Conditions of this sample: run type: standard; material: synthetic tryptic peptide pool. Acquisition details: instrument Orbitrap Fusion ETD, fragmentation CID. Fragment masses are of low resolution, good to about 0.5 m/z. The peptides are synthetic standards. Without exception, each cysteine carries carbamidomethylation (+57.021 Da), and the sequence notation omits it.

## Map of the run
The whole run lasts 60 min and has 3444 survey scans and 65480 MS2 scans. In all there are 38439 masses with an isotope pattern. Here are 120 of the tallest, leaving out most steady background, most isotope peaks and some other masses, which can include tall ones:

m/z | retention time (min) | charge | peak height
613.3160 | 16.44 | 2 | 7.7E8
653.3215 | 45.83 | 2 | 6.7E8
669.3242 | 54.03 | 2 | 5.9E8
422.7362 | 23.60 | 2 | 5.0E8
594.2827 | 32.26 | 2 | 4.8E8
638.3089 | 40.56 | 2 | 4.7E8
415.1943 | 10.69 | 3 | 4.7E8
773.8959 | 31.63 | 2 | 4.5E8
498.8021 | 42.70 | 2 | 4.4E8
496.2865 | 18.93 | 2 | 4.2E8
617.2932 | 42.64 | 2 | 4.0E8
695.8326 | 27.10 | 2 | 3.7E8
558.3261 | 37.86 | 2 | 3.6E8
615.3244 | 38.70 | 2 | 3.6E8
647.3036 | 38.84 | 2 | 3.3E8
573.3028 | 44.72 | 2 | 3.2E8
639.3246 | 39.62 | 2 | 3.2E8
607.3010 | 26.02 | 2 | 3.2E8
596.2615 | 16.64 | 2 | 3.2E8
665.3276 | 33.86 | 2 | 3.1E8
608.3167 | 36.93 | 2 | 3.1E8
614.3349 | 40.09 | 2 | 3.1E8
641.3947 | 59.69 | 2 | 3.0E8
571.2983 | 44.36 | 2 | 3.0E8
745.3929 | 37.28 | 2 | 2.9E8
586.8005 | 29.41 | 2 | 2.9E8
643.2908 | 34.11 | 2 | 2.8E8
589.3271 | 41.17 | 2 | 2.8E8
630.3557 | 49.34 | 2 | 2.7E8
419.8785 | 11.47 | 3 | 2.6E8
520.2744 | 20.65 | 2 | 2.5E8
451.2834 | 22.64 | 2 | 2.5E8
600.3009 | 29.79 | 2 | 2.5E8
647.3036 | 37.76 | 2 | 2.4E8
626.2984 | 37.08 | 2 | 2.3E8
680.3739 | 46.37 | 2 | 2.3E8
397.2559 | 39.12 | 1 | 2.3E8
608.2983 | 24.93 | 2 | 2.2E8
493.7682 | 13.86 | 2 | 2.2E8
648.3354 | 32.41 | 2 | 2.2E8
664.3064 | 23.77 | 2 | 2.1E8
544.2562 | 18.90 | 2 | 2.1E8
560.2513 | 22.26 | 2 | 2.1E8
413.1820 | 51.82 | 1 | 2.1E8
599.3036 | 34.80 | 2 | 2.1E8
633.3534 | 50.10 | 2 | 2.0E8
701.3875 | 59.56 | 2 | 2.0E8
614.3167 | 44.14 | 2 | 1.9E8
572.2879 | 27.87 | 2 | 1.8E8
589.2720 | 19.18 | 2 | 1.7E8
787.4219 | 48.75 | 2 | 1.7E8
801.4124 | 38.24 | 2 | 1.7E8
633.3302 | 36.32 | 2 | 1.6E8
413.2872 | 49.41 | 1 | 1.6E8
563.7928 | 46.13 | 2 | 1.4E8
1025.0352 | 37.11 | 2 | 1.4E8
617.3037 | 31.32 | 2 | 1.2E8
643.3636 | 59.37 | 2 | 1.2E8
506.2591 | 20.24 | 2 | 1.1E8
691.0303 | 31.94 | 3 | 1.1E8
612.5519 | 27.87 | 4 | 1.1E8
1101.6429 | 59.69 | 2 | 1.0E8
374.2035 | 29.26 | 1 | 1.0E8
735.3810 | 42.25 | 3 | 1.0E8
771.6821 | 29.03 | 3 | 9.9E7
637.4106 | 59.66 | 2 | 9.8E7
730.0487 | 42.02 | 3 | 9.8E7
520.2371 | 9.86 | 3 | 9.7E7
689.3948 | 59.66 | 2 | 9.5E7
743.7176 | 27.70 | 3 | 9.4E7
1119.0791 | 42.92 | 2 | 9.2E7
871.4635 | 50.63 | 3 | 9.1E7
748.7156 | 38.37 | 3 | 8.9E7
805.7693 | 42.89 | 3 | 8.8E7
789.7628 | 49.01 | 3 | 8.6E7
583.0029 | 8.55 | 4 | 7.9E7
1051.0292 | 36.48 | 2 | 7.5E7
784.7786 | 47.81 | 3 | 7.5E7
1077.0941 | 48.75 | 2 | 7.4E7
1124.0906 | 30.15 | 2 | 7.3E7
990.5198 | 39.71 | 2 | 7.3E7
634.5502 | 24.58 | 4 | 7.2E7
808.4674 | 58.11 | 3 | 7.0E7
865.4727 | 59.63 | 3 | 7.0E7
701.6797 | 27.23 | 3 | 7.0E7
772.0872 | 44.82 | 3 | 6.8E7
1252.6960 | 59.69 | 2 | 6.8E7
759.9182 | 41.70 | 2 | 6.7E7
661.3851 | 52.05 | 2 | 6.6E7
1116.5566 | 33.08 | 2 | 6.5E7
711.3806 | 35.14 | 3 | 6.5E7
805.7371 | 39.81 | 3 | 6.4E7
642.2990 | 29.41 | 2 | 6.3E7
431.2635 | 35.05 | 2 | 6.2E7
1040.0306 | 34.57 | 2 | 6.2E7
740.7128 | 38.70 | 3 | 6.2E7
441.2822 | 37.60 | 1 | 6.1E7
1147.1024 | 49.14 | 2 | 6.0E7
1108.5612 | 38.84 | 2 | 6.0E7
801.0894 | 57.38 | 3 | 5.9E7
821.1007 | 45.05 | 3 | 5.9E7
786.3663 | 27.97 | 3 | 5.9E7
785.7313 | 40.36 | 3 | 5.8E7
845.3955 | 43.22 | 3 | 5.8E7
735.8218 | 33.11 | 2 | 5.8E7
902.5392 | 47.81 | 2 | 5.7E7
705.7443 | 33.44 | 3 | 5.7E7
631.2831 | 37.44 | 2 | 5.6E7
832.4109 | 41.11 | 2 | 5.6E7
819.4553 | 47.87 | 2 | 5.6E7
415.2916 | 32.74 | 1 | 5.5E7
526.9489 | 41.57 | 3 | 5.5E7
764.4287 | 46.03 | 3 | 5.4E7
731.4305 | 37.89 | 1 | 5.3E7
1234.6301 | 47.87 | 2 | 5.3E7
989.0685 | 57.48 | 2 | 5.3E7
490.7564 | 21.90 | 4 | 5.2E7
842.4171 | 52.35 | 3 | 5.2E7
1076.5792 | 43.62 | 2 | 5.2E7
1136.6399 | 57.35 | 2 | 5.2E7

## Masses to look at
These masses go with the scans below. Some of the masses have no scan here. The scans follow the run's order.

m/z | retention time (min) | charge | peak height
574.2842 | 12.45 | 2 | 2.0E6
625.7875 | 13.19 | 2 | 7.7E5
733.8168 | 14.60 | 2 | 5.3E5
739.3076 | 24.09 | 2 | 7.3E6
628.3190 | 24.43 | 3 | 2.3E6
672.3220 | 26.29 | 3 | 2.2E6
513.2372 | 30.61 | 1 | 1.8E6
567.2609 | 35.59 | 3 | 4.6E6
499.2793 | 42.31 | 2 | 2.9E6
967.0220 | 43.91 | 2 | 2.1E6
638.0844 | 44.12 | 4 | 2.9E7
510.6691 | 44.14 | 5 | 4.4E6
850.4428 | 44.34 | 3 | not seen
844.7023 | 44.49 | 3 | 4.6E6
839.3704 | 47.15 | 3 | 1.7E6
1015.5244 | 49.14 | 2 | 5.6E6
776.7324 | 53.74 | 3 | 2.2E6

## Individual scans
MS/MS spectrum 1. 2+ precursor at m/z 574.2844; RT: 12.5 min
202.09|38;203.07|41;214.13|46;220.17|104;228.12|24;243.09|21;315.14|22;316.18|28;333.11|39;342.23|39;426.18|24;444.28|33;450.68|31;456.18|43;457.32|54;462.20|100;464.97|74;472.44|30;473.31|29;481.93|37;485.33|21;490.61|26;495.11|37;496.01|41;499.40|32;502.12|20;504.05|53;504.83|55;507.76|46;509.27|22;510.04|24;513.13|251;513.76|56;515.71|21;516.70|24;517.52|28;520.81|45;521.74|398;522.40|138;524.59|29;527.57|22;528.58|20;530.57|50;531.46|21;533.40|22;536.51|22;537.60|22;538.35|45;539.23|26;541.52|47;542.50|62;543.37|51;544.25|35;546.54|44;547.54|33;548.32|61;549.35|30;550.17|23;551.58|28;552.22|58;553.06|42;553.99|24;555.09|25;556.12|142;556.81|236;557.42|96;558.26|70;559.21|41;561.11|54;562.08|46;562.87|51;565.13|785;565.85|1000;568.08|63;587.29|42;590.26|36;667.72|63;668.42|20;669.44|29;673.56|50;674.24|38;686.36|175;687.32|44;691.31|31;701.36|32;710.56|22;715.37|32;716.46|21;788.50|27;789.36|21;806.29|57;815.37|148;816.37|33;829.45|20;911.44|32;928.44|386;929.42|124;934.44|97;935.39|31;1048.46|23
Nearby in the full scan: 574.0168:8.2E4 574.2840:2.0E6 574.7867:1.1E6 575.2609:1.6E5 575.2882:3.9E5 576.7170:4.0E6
Likeliest peptide: VNKDTQELNS - 99%
Interpreted peaks: 202.09 y2-H2O, 203.07 y2-NH3, 214.13 b2, 220.17 y2, 315.14 y3-H2O, 316.18 y3-NH3, 333.11 y3, 342.23 b3, 457.32 b4, 462.20 y4, 521.74 b9 2+, 565.13 parent-H2O 2+, 590.26 y5, 668.42 b6-H2O, 674.24 y6-NH3, 686.36 b6, 687.32 b6 iso1, 691.31 y6, 806.29 y7, 815.37 b7, 816.37 b7 iso1, 911.44 b8-NH3, 928.44 b8, 929.42 b8 iso1, 934.44 y8, 935.39 y8 iso1, 1048.46 y9

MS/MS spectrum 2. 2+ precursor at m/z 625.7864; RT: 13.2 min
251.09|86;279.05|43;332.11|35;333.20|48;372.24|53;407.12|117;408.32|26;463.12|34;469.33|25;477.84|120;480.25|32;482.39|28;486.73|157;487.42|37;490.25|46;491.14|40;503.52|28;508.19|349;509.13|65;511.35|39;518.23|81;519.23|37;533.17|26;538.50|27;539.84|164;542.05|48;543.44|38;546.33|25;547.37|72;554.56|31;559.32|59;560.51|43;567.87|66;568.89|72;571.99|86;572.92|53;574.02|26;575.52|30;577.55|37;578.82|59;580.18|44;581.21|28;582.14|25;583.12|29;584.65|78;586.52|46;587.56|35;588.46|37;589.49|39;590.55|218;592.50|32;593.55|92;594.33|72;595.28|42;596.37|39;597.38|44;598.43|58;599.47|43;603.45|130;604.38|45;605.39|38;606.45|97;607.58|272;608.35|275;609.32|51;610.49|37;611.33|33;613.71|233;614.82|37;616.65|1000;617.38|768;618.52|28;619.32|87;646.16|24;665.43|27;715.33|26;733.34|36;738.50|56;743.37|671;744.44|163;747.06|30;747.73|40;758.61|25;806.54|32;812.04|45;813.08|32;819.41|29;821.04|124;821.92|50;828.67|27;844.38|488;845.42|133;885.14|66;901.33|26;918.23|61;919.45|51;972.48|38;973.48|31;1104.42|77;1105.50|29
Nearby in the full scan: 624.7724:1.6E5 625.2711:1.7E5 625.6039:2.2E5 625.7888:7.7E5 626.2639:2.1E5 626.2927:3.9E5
Likeliest peptide: DYQTPQGENAK - 99%
Interpreted peaks: 251.09 a2, 279.05 b2, 332.11 y3, 407.12 b3, 477.84 y9-H2O 2+, 480.25 a4, 486.73 y9 2+, 490.25 b4-H2O, 508.19 b4, 509.13 b4 iso1, 518.23 y5, 519.23 y5 iso1, 616.65 parent-H2O 2+, 715.33 b6-H2O, 733.34 b6, 743.37 y7, 744.44 y7 iso1, 844.38 y8, 845.42 y8 iso1, 901.33 b8-H2O, 972.48 y9, 1104.42 b10, 1105.50 b10 iso1

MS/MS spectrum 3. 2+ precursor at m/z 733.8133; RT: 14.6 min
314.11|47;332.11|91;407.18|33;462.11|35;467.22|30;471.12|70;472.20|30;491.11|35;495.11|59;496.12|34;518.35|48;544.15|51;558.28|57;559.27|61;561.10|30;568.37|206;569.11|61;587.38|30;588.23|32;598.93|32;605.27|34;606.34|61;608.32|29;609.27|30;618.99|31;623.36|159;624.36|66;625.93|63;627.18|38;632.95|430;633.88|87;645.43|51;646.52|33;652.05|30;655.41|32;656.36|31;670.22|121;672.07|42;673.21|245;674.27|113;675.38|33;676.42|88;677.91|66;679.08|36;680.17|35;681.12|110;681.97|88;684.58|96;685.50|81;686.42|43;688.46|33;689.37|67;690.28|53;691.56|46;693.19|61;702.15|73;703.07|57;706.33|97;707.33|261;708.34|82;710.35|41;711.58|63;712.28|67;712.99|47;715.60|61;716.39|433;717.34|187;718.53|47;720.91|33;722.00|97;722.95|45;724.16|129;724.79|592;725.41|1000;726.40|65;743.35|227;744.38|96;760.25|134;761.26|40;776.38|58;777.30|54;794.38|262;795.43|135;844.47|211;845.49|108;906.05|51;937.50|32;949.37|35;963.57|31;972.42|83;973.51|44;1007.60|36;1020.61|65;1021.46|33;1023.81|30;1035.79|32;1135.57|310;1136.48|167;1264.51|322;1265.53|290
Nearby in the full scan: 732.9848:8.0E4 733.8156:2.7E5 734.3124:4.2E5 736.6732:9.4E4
Likeliest peptide: YSRHYSPEDEPS - 99%
Interpreted peaks: 314.11 y3-H2O, 332.11 y3, 407.18 b3, 558.28 y5-H2O, 568.37 b9 2+, 632.95 b10 2+, 673.21 y6, 674.27 y6 iso1, 689.37 b5-H2O, 707.33 b5, 708.34 b5 iso1, 724.79 parent-H2O 2+, 760.25 y7, 761.26 y7 iso1, 776.38 b6-H2O, 794.38 b6, 795.43 b6 iso1, 1135.57 b9, 1136.48 b9 iso1, 1264.51 b10, 1265.53 b10 iso1

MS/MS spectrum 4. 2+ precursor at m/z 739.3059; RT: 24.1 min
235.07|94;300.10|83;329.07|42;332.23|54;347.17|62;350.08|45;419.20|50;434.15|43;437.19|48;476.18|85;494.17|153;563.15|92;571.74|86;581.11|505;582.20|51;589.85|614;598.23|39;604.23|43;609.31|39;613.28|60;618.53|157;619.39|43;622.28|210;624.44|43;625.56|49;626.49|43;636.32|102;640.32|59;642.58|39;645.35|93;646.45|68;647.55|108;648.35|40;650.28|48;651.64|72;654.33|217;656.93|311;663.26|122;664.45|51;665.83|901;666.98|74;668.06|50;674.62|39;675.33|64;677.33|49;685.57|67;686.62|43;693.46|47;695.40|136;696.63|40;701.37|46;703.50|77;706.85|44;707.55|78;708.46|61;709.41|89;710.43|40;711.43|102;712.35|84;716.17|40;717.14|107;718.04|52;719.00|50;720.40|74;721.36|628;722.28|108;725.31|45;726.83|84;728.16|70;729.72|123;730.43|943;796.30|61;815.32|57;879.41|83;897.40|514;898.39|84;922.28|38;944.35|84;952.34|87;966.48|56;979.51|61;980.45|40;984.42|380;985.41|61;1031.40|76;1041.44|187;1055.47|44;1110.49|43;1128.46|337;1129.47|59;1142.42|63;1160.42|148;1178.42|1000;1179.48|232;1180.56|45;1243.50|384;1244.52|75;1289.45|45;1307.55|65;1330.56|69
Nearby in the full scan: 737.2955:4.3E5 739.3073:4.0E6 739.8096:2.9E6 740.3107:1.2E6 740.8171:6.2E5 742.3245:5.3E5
Likeliest peptide: GLEPEHSFSGSDSE - 99%
Interpreted peaks: 235.07 y2, 300.10 b3, 350.08 y3, 419.20 y4-H2O, 437.19 y4, 476.18 y5-H2O, 494.17 y5, 563.15 y6-H2O, 581.11 y6, 582.20 y6 iso1, 589.85 y11 2+, 622.28 b12 2+, 645.35 b6-H2O or y12-H2O 2+, 654.33 y12 2+, 663.26 b6, 664.45 b6 iso1, 665.83 b13 2+, 728.16 y7, 730.43 parent-H2O 2+, 815.32 y8, 879.41 b8-H2O, 897.40 b8, 898.39 b8 iso1, 952.34 y9, 966.48 b9-H2O, 984.42 b9, 985.41 b9 iso1, 1041.44 b10, 1110.49 b11-H2O, 1128.46 b11, 1129.47 b11 iso1, 1160.42 y11-H2O, 1178.42 y11, 1179.48 y11 iso1, 1243.50 b12, 1244.52 b12 iso1, 1289.45 y12-H2O, 1307.55 y12, 1330.56 b13

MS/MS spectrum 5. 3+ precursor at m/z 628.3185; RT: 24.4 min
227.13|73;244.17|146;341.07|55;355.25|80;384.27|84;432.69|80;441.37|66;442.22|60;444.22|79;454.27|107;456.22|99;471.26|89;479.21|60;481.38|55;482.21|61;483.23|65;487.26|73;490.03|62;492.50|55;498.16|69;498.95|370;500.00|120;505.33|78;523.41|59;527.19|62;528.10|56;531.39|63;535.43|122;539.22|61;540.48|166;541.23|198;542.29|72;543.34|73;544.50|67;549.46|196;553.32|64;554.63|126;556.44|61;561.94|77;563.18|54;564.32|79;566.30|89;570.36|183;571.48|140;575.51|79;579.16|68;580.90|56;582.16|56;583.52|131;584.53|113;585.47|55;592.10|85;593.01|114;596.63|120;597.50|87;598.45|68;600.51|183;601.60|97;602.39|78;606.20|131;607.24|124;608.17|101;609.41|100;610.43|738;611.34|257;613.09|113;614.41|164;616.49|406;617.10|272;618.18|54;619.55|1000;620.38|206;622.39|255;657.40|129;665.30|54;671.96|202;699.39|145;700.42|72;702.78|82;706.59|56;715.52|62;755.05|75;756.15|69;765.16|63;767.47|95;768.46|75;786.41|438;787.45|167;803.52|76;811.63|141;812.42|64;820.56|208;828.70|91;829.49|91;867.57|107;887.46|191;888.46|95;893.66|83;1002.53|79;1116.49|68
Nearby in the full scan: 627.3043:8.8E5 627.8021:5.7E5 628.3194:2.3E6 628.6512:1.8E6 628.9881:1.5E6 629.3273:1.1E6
Likeliest peptide: PEKVSPENDTSEVNLPK - 99%
Interpreted peaks: 244.17 y2, 355.25 b3, 384.27 b7 2+, 441.37 b8 2+, 444.22 y8 2+, 454.27 b4, 471.26 y4, 498.95 b9 2+, 541.23 b5, 542.29 b5 iso1, 549.46 b10 2+, 570.36 y5, 593.01 b11 2+, 614.41 y11-H2O 2+, 622.39 parent-H2O 3+, 657.40 b12 2+, 671.96 y12 2+, 699.39 y6, 700.42 y6 iso1, 715.52 y13 2+, 767.47 b7, 786.41 y7, 787.45 y7 iso1, 820.56 b15 2+, 887.46 y8, 888.46 y8 iso1, 893.66 y16 2+, 1002.53 y9, 1116.49 y10

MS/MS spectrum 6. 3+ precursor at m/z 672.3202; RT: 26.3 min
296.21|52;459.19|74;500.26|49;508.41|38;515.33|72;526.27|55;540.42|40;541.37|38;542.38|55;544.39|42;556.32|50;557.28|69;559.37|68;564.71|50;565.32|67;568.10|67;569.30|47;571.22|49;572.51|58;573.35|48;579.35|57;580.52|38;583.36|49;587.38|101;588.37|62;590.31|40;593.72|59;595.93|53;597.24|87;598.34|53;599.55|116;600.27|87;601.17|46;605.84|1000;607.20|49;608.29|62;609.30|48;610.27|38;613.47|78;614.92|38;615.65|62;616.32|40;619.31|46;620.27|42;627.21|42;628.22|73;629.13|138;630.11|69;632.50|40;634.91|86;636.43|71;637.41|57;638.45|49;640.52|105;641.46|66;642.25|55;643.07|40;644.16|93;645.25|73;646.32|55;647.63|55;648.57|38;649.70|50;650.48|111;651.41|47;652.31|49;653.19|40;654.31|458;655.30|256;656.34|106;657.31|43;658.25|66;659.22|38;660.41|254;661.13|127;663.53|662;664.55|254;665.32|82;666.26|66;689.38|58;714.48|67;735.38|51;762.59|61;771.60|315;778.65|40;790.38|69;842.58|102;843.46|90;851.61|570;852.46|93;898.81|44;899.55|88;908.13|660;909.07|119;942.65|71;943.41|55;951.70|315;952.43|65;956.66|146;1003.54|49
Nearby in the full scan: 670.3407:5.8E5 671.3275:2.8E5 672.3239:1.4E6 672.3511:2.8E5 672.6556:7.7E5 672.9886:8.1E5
Likeliest peptide: LSLCNVAEHSNTTEGPTGK - 99%
Interpreted peaks: 459.19 y5, 605.84 y17 3+, 634.91 y18 3+, 663.53 b12 2+, 689.38 y7, 771.60 y15 2+, 790.38 y8, 842.58 y16-H2O 2+, 851.61 y16 2+, 908.13 y17 2+, 951.70 y18 2+

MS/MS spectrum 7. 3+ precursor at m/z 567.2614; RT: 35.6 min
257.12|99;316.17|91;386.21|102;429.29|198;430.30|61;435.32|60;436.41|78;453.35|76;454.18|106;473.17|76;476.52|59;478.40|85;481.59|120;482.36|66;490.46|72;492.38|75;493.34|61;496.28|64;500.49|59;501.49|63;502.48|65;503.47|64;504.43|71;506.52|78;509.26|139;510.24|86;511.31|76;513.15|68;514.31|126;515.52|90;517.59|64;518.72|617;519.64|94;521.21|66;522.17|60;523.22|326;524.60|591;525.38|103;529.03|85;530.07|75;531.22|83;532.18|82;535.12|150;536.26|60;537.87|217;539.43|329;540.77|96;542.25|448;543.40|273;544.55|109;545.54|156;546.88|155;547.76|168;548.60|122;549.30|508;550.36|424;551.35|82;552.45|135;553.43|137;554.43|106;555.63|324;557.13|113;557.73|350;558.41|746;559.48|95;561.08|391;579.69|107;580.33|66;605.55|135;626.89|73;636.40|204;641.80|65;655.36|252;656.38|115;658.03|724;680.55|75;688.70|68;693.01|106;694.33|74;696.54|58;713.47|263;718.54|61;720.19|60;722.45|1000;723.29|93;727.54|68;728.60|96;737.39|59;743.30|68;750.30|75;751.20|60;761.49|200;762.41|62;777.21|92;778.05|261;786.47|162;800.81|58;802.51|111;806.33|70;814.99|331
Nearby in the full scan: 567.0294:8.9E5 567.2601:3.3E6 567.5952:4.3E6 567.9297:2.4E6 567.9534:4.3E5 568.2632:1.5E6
Likeliest peptide: AGQESQHCFLLLHC - 99%
Interpreted peaks: 257.12 b3, 316.17 y2, 386.21 b4, 429.29 y3, 430.30 y3 iso1, 473.17 b5, 523.22 b9 2+, 524.60 y12 3+, 542.25 y4, 579.69 b10 2+, 636.40 b11 2+, 655.36 y5, 656.38 y5 iso1, 658.03 y10 2+, 693.01 b12 2+, 722.45 y11 2+, 761.49 b13 2+, 786.47 y12 2+, 802.51 y6, 814.99 y13 2+

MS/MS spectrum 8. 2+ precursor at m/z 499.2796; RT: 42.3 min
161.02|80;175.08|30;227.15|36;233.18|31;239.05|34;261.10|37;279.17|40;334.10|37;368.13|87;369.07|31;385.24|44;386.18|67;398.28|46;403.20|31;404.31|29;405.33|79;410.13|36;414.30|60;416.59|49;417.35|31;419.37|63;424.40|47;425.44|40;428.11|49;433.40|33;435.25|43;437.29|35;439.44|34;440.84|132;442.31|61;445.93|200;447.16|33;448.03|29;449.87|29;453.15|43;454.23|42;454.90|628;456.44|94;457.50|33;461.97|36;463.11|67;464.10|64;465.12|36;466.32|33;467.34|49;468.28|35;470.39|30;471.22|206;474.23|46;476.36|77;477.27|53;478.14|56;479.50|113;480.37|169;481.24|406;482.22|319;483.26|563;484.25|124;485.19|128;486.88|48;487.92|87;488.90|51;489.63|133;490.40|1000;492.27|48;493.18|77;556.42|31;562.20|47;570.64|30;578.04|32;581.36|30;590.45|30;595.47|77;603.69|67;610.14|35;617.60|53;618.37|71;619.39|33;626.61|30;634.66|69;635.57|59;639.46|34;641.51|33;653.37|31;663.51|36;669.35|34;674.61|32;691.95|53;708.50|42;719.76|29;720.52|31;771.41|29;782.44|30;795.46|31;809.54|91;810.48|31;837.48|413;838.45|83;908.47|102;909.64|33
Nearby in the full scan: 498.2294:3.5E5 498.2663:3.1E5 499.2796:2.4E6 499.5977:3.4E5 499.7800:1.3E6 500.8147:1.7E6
Likeliest peptide: GMTLLHLAAA - 99%
Interpreted peaks: 161.02 y2 or a2, 385.24 b4-H2O, 403.20 b4, 454.90 b9 2+, 471.22 y9 2+, 482.22 y5, 490.40 parent-H2O 2+, 653.37 b6, 708.50 y7, 809.54 y8, 810.48 y8 iso1, 837.48 b8, 838.45 b8 iso1, 908.47 b9, 909.64 b9 iso1

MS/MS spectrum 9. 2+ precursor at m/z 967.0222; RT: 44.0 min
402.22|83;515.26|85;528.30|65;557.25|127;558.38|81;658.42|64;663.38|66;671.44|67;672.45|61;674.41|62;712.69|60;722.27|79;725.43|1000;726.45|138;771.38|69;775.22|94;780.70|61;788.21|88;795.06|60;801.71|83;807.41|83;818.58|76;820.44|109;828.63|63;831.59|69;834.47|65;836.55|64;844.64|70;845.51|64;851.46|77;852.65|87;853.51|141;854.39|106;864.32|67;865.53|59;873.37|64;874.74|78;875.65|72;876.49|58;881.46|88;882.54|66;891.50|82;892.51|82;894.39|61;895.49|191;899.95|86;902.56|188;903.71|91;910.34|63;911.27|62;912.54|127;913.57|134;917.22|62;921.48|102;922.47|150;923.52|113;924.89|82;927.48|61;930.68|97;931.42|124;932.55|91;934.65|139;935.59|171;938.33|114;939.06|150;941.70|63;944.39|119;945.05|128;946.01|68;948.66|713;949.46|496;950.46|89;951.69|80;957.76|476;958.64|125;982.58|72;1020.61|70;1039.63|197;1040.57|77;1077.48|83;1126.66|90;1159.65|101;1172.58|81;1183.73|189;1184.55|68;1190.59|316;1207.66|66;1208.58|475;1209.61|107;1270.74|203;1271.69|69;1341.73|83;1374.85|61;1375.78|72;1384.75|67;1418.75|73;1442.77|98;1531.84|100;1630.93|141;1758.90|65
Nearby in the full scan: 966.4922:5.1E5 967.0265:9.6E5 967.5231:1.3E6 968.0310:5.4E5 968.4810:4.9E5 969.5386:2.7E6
Likeliest peptide: IYDVTASGSGSGLPLLVQR - 99%
Interpreted peaks: 402.22 y3, 515.26 y4, 663.38 b6, 671.44 y14 2+, 722.27 a7, 725.43 y6, 726.45 y6 iso1, 771.38 y16 2+, 807.41 b8, 894.39 b9, 895.49 y8, 957.76 parent-H2O 2+, 982.58 y9, 1020.61 b11-H2O, 1039.63 y10, 1040.57 y10 iso1, 1077.48 b12-H2O, 1126.66 y11, 1183.73 y12, 1184.55 y12 iso1, 1190.59 b13-H2O, 1208.58 b13, 1209.61 b13 iso1, 1270.74 y13, 1271.69 y13 iso1, 1341.73 y14, 1418.75 b15, 1442.77 y15, 1531.84 b16, 1630.93 b17, 1758.90 b18

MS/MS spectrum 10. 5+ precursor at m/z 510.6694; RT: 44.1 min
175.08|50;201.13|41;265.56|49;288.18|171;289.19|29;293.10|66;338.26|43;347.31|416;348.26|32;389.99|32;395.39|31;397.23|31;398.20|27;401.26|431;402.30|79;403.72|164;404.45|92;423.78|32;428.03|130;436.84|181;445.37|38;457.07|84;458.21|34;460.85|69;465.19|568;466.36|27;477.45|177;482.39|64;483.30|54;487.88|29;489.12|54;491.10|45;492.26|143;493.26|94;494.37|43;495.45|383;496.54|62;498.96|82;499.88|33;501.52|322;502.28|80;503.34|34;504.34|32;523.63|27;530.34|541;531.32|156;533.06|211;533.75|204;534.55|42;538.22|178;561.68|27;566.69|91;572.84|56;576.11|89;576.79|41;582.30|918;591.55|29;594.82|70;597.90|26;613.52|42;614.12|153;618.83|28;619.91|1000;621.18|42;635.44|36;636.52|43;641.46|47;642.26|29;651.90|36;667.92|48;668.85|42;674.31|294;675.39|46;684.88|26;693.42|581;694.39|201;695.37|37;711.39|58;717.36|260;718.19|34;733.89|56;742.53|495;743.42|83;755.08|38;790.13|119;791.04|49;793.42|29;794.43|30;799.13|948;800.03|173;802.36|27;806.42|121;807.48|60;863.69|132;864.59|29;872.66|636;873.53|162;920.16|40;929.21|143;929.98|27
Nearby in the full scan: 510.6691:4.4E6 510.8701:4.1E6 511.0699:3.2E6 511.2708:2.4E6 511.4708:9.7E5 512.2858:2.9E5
Likeliest peptide: VHITLHHEEANSDIFLYEILR - 99%
Interpreted peaks: 175.08 y1, 288.18 y2, 347.31 y5 2+, 401.26 y3, 402.30 y3 iso1, 403.72 y6 2+, 428.03 b11 3+, 457.07 b12 3+, 477.45 y7 2+, 495.45 b13 3+, 530.34 y4, 531.32 y4 iso1, 533.06 b14 3+, 533.75 y8 2+, 582.30 b15 3+, 619.91 b16 3+, 674.31 b17 3+, 693.42 y5, 694.39 y5 iso1, 717.36 b18 3+, 742.53 b13 2+, 799.13 b14 2+, 806.42 y6, 807.48 y6 iso1, 872.66 b15 2+, 929.21 b16 2+

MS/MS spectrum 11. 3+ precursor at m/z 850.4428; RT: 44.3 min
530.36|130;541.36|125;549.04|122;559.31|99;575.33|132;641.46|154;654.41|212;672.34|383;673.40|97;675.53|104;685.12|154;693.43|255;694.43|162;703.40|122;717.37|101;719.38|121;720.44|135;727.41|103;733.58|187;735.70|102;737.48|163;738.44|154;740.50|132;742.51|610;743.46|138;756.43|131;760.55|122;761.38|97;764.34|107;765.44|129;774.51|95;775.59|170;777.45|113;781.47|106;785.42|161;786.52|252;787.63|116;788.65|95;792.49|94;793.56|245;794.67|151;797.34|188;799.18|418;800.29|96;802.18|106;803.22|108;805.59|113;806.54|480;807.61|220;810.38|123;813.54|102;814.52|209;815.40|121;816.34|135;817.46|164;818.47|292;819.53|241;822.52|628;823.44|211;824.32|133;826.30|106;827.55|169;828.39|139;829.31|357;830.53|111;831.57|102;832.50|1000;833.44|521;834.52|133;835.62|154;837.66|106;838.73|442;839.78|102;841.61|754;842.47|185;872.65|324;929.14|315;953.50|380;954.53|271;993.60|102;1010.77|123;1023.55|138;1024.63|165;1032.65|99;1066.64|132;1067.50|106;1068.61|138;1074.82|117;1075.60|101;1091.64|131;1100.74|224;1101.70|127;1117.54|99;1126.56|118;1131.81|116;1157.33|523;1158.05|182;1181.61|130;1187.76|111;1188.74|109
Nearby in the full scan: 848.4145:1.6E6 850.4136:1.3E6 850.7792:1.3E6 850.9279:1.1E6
Same neutral mass as scan 10, at another charge and at about the same time. Recurring here: scan 10's b13 2+, b14 2+, b15 2+, b16 2+, y4, y5 and y6.
Likeliest peptide: VHITLHHEEANSDIFLYEILR - 99%
Interpreted peaks: 530.36 y4, 641.46 b11 2+, 685.12 b12 2+, 693.43 y5, 727.41 y12 2+, 742.51 b13 2+, 799.18 b14 2+, 806.54 y6, 807.61 y6 iso1, 838.73 b7, 839.78 b7 iso1, 872.65 b15 2+, 929.14 b16 2+, 953.50 y7, 954.53 y7 iso1, 993.60 y16 2+, 1010.77 b17 2+, 1066.64 y8, 1067.50 y8 iso1, 1100.74 y18 2+, 1131.81 b19 2+, 1157.33 y19 2+, 1181.61 y9

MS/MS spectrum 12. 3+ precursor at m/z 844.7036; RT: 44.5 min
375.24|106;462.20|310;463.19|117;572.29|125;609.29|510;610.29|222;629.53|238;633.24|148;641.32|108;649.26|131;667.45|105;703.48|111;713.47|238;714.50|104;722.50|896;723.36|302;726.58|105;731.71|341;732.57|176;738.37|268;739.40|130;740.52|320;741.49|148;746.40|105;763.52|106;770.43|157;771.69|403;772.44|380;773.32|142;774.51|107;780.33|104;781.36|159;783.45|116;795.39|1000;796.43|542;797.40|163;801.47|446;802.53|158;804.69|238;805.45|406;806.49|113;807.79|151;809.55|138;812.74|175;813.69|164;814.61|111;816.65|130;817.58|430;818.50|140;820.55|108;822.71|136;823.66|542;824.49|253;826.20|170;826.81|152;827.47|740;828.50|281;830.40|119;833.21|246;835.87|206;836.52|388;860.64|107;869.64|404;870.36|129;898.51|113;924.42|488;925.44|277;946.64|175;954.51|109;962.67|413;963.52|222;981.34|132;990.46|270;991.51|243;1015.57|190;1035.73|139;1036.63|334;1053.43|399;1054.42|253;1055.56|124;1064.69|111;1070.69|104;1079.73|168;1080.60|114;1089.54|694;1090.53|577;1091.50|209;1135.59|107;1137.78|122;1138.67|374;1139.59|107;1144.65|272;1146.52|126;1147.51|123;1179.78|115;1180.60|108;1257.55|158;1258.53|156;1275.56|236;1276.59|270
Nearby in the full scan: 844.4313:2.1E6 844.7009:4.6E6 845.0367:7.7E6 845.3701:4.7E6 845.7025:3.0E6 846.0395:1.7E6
Likeliest peptide: WAFVHWYVGEGM[Oxidation]EEGEFSEAR - 99%
Interpreted peaks: 375.24 y3, 462.20 y4, 463.19 y4 iso1, 609.29 y5, 610.29 y5 iso1, 629.53 y11 2+ or b10-H2O 2+, 641.32 b5, 722.50 y13 2+, 738.37 y6, 739.40 y6 iso1, 740.52 b12 2+, 771.69 y14 2+, 795.39 y7, 796.43 y7 iso1, 827.47 b6, 828.50 b6 iso1, 869.64 b14 2+, 924.42 y8, 925.44 y8 iso1, 946.64 y16 2+, 962.67 b16 2+, 990.46 b7, 1053.43 y9, 1054.42 y9 iso1, 1064.69 y18 2+, 1079.73 b18 2+, 1089.54 b8, 1090.53 b8 iso1, 1146.52 b9, 1179.78 b20 2+, 1257.55 y11, 1258.53 y11 iso1, 1275.56 b10

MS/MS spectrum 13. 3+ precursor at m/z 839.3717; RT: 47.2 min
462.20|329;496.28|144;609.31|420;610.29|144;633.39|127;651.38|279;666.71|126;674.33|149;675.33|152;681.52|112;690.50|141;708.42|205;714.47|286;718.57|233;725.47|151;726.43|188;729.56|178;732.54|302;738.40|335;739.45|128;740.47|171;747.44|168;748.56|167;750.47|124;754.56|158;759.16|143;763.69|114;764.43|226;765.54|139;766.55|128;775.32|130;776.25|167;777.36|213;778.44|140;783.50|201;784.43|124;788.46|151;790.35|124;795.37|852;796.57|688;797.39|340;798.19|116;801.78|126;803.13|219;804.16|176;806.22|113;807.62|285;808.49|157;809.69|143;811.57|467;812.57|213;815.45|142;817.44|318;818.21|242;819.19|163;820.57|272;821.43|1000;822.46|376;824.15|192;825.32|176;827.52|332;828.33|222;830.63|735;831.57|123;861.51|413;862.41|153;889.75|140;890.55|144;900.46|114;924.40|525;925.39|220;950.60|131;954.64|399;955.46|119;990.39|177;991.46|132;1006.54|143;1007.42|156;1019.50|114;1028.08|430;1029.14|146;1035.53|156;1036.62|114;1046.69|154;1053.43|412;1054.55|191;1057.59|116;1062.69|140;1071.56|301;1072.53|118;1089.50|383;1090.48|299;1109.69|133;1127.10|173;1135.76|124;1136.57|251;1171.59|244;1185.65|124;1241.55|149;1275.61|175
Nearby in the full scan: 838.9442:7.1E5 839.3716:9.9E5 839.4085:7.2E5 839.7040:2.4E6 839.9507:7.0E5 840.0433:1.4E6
Against scan 12, the neutral mass is about 16.00 Da lighter. The peaks in common include that scan's b8, b10, y4, y5, y6, y7, y8 and y9. Moved by the same mass, divided by the ion's charge: scan 12's b12 2+ to 732.54, b14 2+ to 861.51, b16 2+ to 954.64, b20 2+ to 1171.59, y11 to 1241.55.
Likeliest peptide: WAFVHWYVGEGMEEGEFSEAR - 99%
Interpreted peaks: 462.20 y4, 609.31 y5, 610.29 y5 iso1, 714.47 y13 2+, 732.54 b12 2+, 738.40 y6, 739.45 y6 iso1, 777.36 y7-H2O or y20 3+, 795.37 y7, 827.52 b6, 828.33 b6 iso1, 861.51 b14 2+, 924.40 y8, 925.39 y8 iso1, 954.64 b16 2+, 990.39 b7, 991.46 b7 iso1, 1028.08 b17 2+, 1053.43 y9, 1054.55 y9 iso1, 1071.56 b18 2+ or b8-H2O, 1089.50 b8, 1090.48 b8 iso1, 1171.59 b20 2+, 1241.55 y11, 1275.61 b10

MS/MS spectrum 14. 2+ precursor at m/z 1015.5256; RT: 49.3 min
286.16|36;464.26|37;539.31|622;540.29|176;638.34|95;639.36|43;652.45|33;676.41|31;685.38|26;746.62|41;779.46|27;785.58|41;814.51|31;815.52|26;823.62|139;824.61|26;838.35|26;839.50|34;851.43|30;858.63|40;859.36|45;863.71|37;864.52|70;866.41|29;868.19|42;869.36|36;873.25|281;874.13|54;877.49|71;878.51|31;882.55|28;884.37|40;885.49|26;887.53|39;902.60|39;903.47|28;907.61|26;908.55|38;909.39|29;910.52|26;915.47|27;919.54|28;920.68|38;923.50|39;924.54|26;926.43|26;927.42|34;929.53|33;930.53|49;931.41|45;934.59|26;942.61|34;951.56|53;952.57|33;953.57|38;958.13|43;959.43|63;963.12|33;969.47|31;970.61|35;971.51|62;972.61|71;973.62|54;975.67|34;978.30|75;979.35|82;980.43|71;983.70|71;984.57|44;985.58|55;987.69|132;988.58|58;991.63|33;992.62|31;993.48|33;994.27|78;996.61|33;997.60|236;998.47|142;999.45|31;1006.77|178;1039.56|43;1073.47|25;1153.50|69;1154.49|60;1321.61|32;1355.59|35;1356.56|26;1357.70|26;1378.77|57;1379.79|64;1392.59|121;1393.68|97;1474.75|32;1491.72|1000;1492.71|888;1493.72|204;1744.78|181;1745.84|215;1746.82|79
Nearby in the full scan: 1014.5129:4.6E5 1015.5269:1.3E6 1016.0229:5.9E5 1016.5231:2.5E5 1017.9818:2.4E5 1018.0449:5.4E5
Likeliest peptide: VHYYIFTDNPAAVPGVPLG - 99%
Interpreted peaks: 286.16 y3, 539.31 y6, 540.29 y6 iso1, 638.34 y7, 639.36 y7 iso1, 676.41 b5, 823.62 b15 2+, 873.25 b16 2+, 877.49 y10, 878.51 y10 iso1, 991.63 y11, 1006.77 parent-H2O 2+, 1039.56 b8, 1153.50 b9, 1154.49 b9 iso1, 1321.61 b11, 1392.59 b12, 1393.68 b12 iso1, 1474.75 b13-NH3, 1491.72 b13, 1492.71 b13 iso1, 1744.78 b16, 1745.84 b16 iso1

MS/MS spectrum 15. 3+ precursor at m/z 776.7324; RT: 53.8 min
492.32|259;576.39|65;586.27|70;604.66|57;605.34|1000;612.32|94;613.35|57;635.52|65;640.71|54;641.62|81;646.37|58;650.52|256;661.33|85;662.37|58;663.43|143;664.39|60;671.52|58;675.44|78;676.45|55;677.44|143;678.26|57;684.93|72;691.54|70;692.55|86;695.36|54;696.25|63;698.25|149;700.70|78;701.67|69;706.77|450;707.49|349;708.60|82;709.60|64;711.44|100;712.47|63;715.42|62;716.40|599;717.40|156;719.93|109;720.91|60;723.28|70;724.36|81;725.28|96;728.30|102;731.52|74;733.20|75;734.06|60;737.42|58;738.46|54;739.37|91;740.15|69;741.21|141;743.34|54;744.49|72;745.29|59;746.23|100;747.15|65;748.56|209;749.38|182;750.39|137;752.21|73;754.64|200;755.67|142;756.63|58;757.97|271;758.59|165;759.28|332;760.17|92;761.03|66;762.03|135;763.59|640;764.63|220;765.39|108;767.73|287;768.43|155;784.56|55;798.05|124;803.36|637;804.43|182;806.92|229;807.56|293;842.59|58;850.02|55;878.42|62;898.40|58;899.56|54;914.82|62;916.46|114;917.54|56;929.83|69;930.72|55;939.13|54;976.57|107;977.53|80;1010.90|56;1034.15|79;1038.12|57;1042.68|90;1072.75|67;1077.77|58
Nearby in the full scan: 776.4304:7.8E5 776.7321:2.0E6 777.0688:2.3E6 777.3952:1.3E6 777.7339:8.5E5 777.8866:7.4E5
Likeliest peptide: ALSDAELGRWAELLSPLDESR - 99%
Interpreted peaks: 650.52 b12 2+, 706.77 b13 2+, 716.40 y6, 717.40 y6 iso1, 739.37 b8-H2O, 763.59 b14 2+, 803.36 y7, 804.43 y7 iso1, 806.92 b15 2+, 916.46 y8, 917.54 y8 iso1

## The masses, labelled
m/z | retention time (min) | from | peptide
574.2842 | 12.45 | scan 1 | VNKDTQELNS
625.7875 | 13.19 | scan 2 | DYQTPQGENAK
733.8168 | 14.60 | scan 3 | YSRHYSPEDEPS
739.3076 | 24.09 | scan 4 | GLEPEHSFSGSDSE
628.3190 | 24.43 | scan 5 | PEKVSPENDTSEVNLPK
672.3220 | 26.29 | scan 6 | LSLCNVAEHSNTTEGPTGK
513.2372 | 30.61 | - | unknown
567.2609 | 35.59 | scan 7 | AGQESQHCFLLLHC
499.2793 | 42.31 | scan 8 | GMTLLHLAAA
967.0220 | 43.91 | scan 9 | IYDVTASGSGSGLPLLVQR
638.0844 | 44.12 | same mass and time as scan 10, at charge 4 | VHITLHHEEANSDIFLYEILR
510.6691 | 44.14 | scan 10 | VHITLHHEEANSDIFLYEILR
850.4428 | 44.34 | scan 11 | VHITLHHEEANSDIFLYEILR
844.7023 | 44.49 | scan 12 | WAFVHWYVGEGM[Oxidation]EEGEFSEAR
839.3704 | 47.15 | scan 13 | WAFVHWYVGEGMEEGEFSEAR
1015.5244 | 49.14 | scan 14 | VHYYIFTDNPAAVPGVPLG
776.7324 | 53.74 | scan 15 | ALSDAELGRWAELLSPLDESR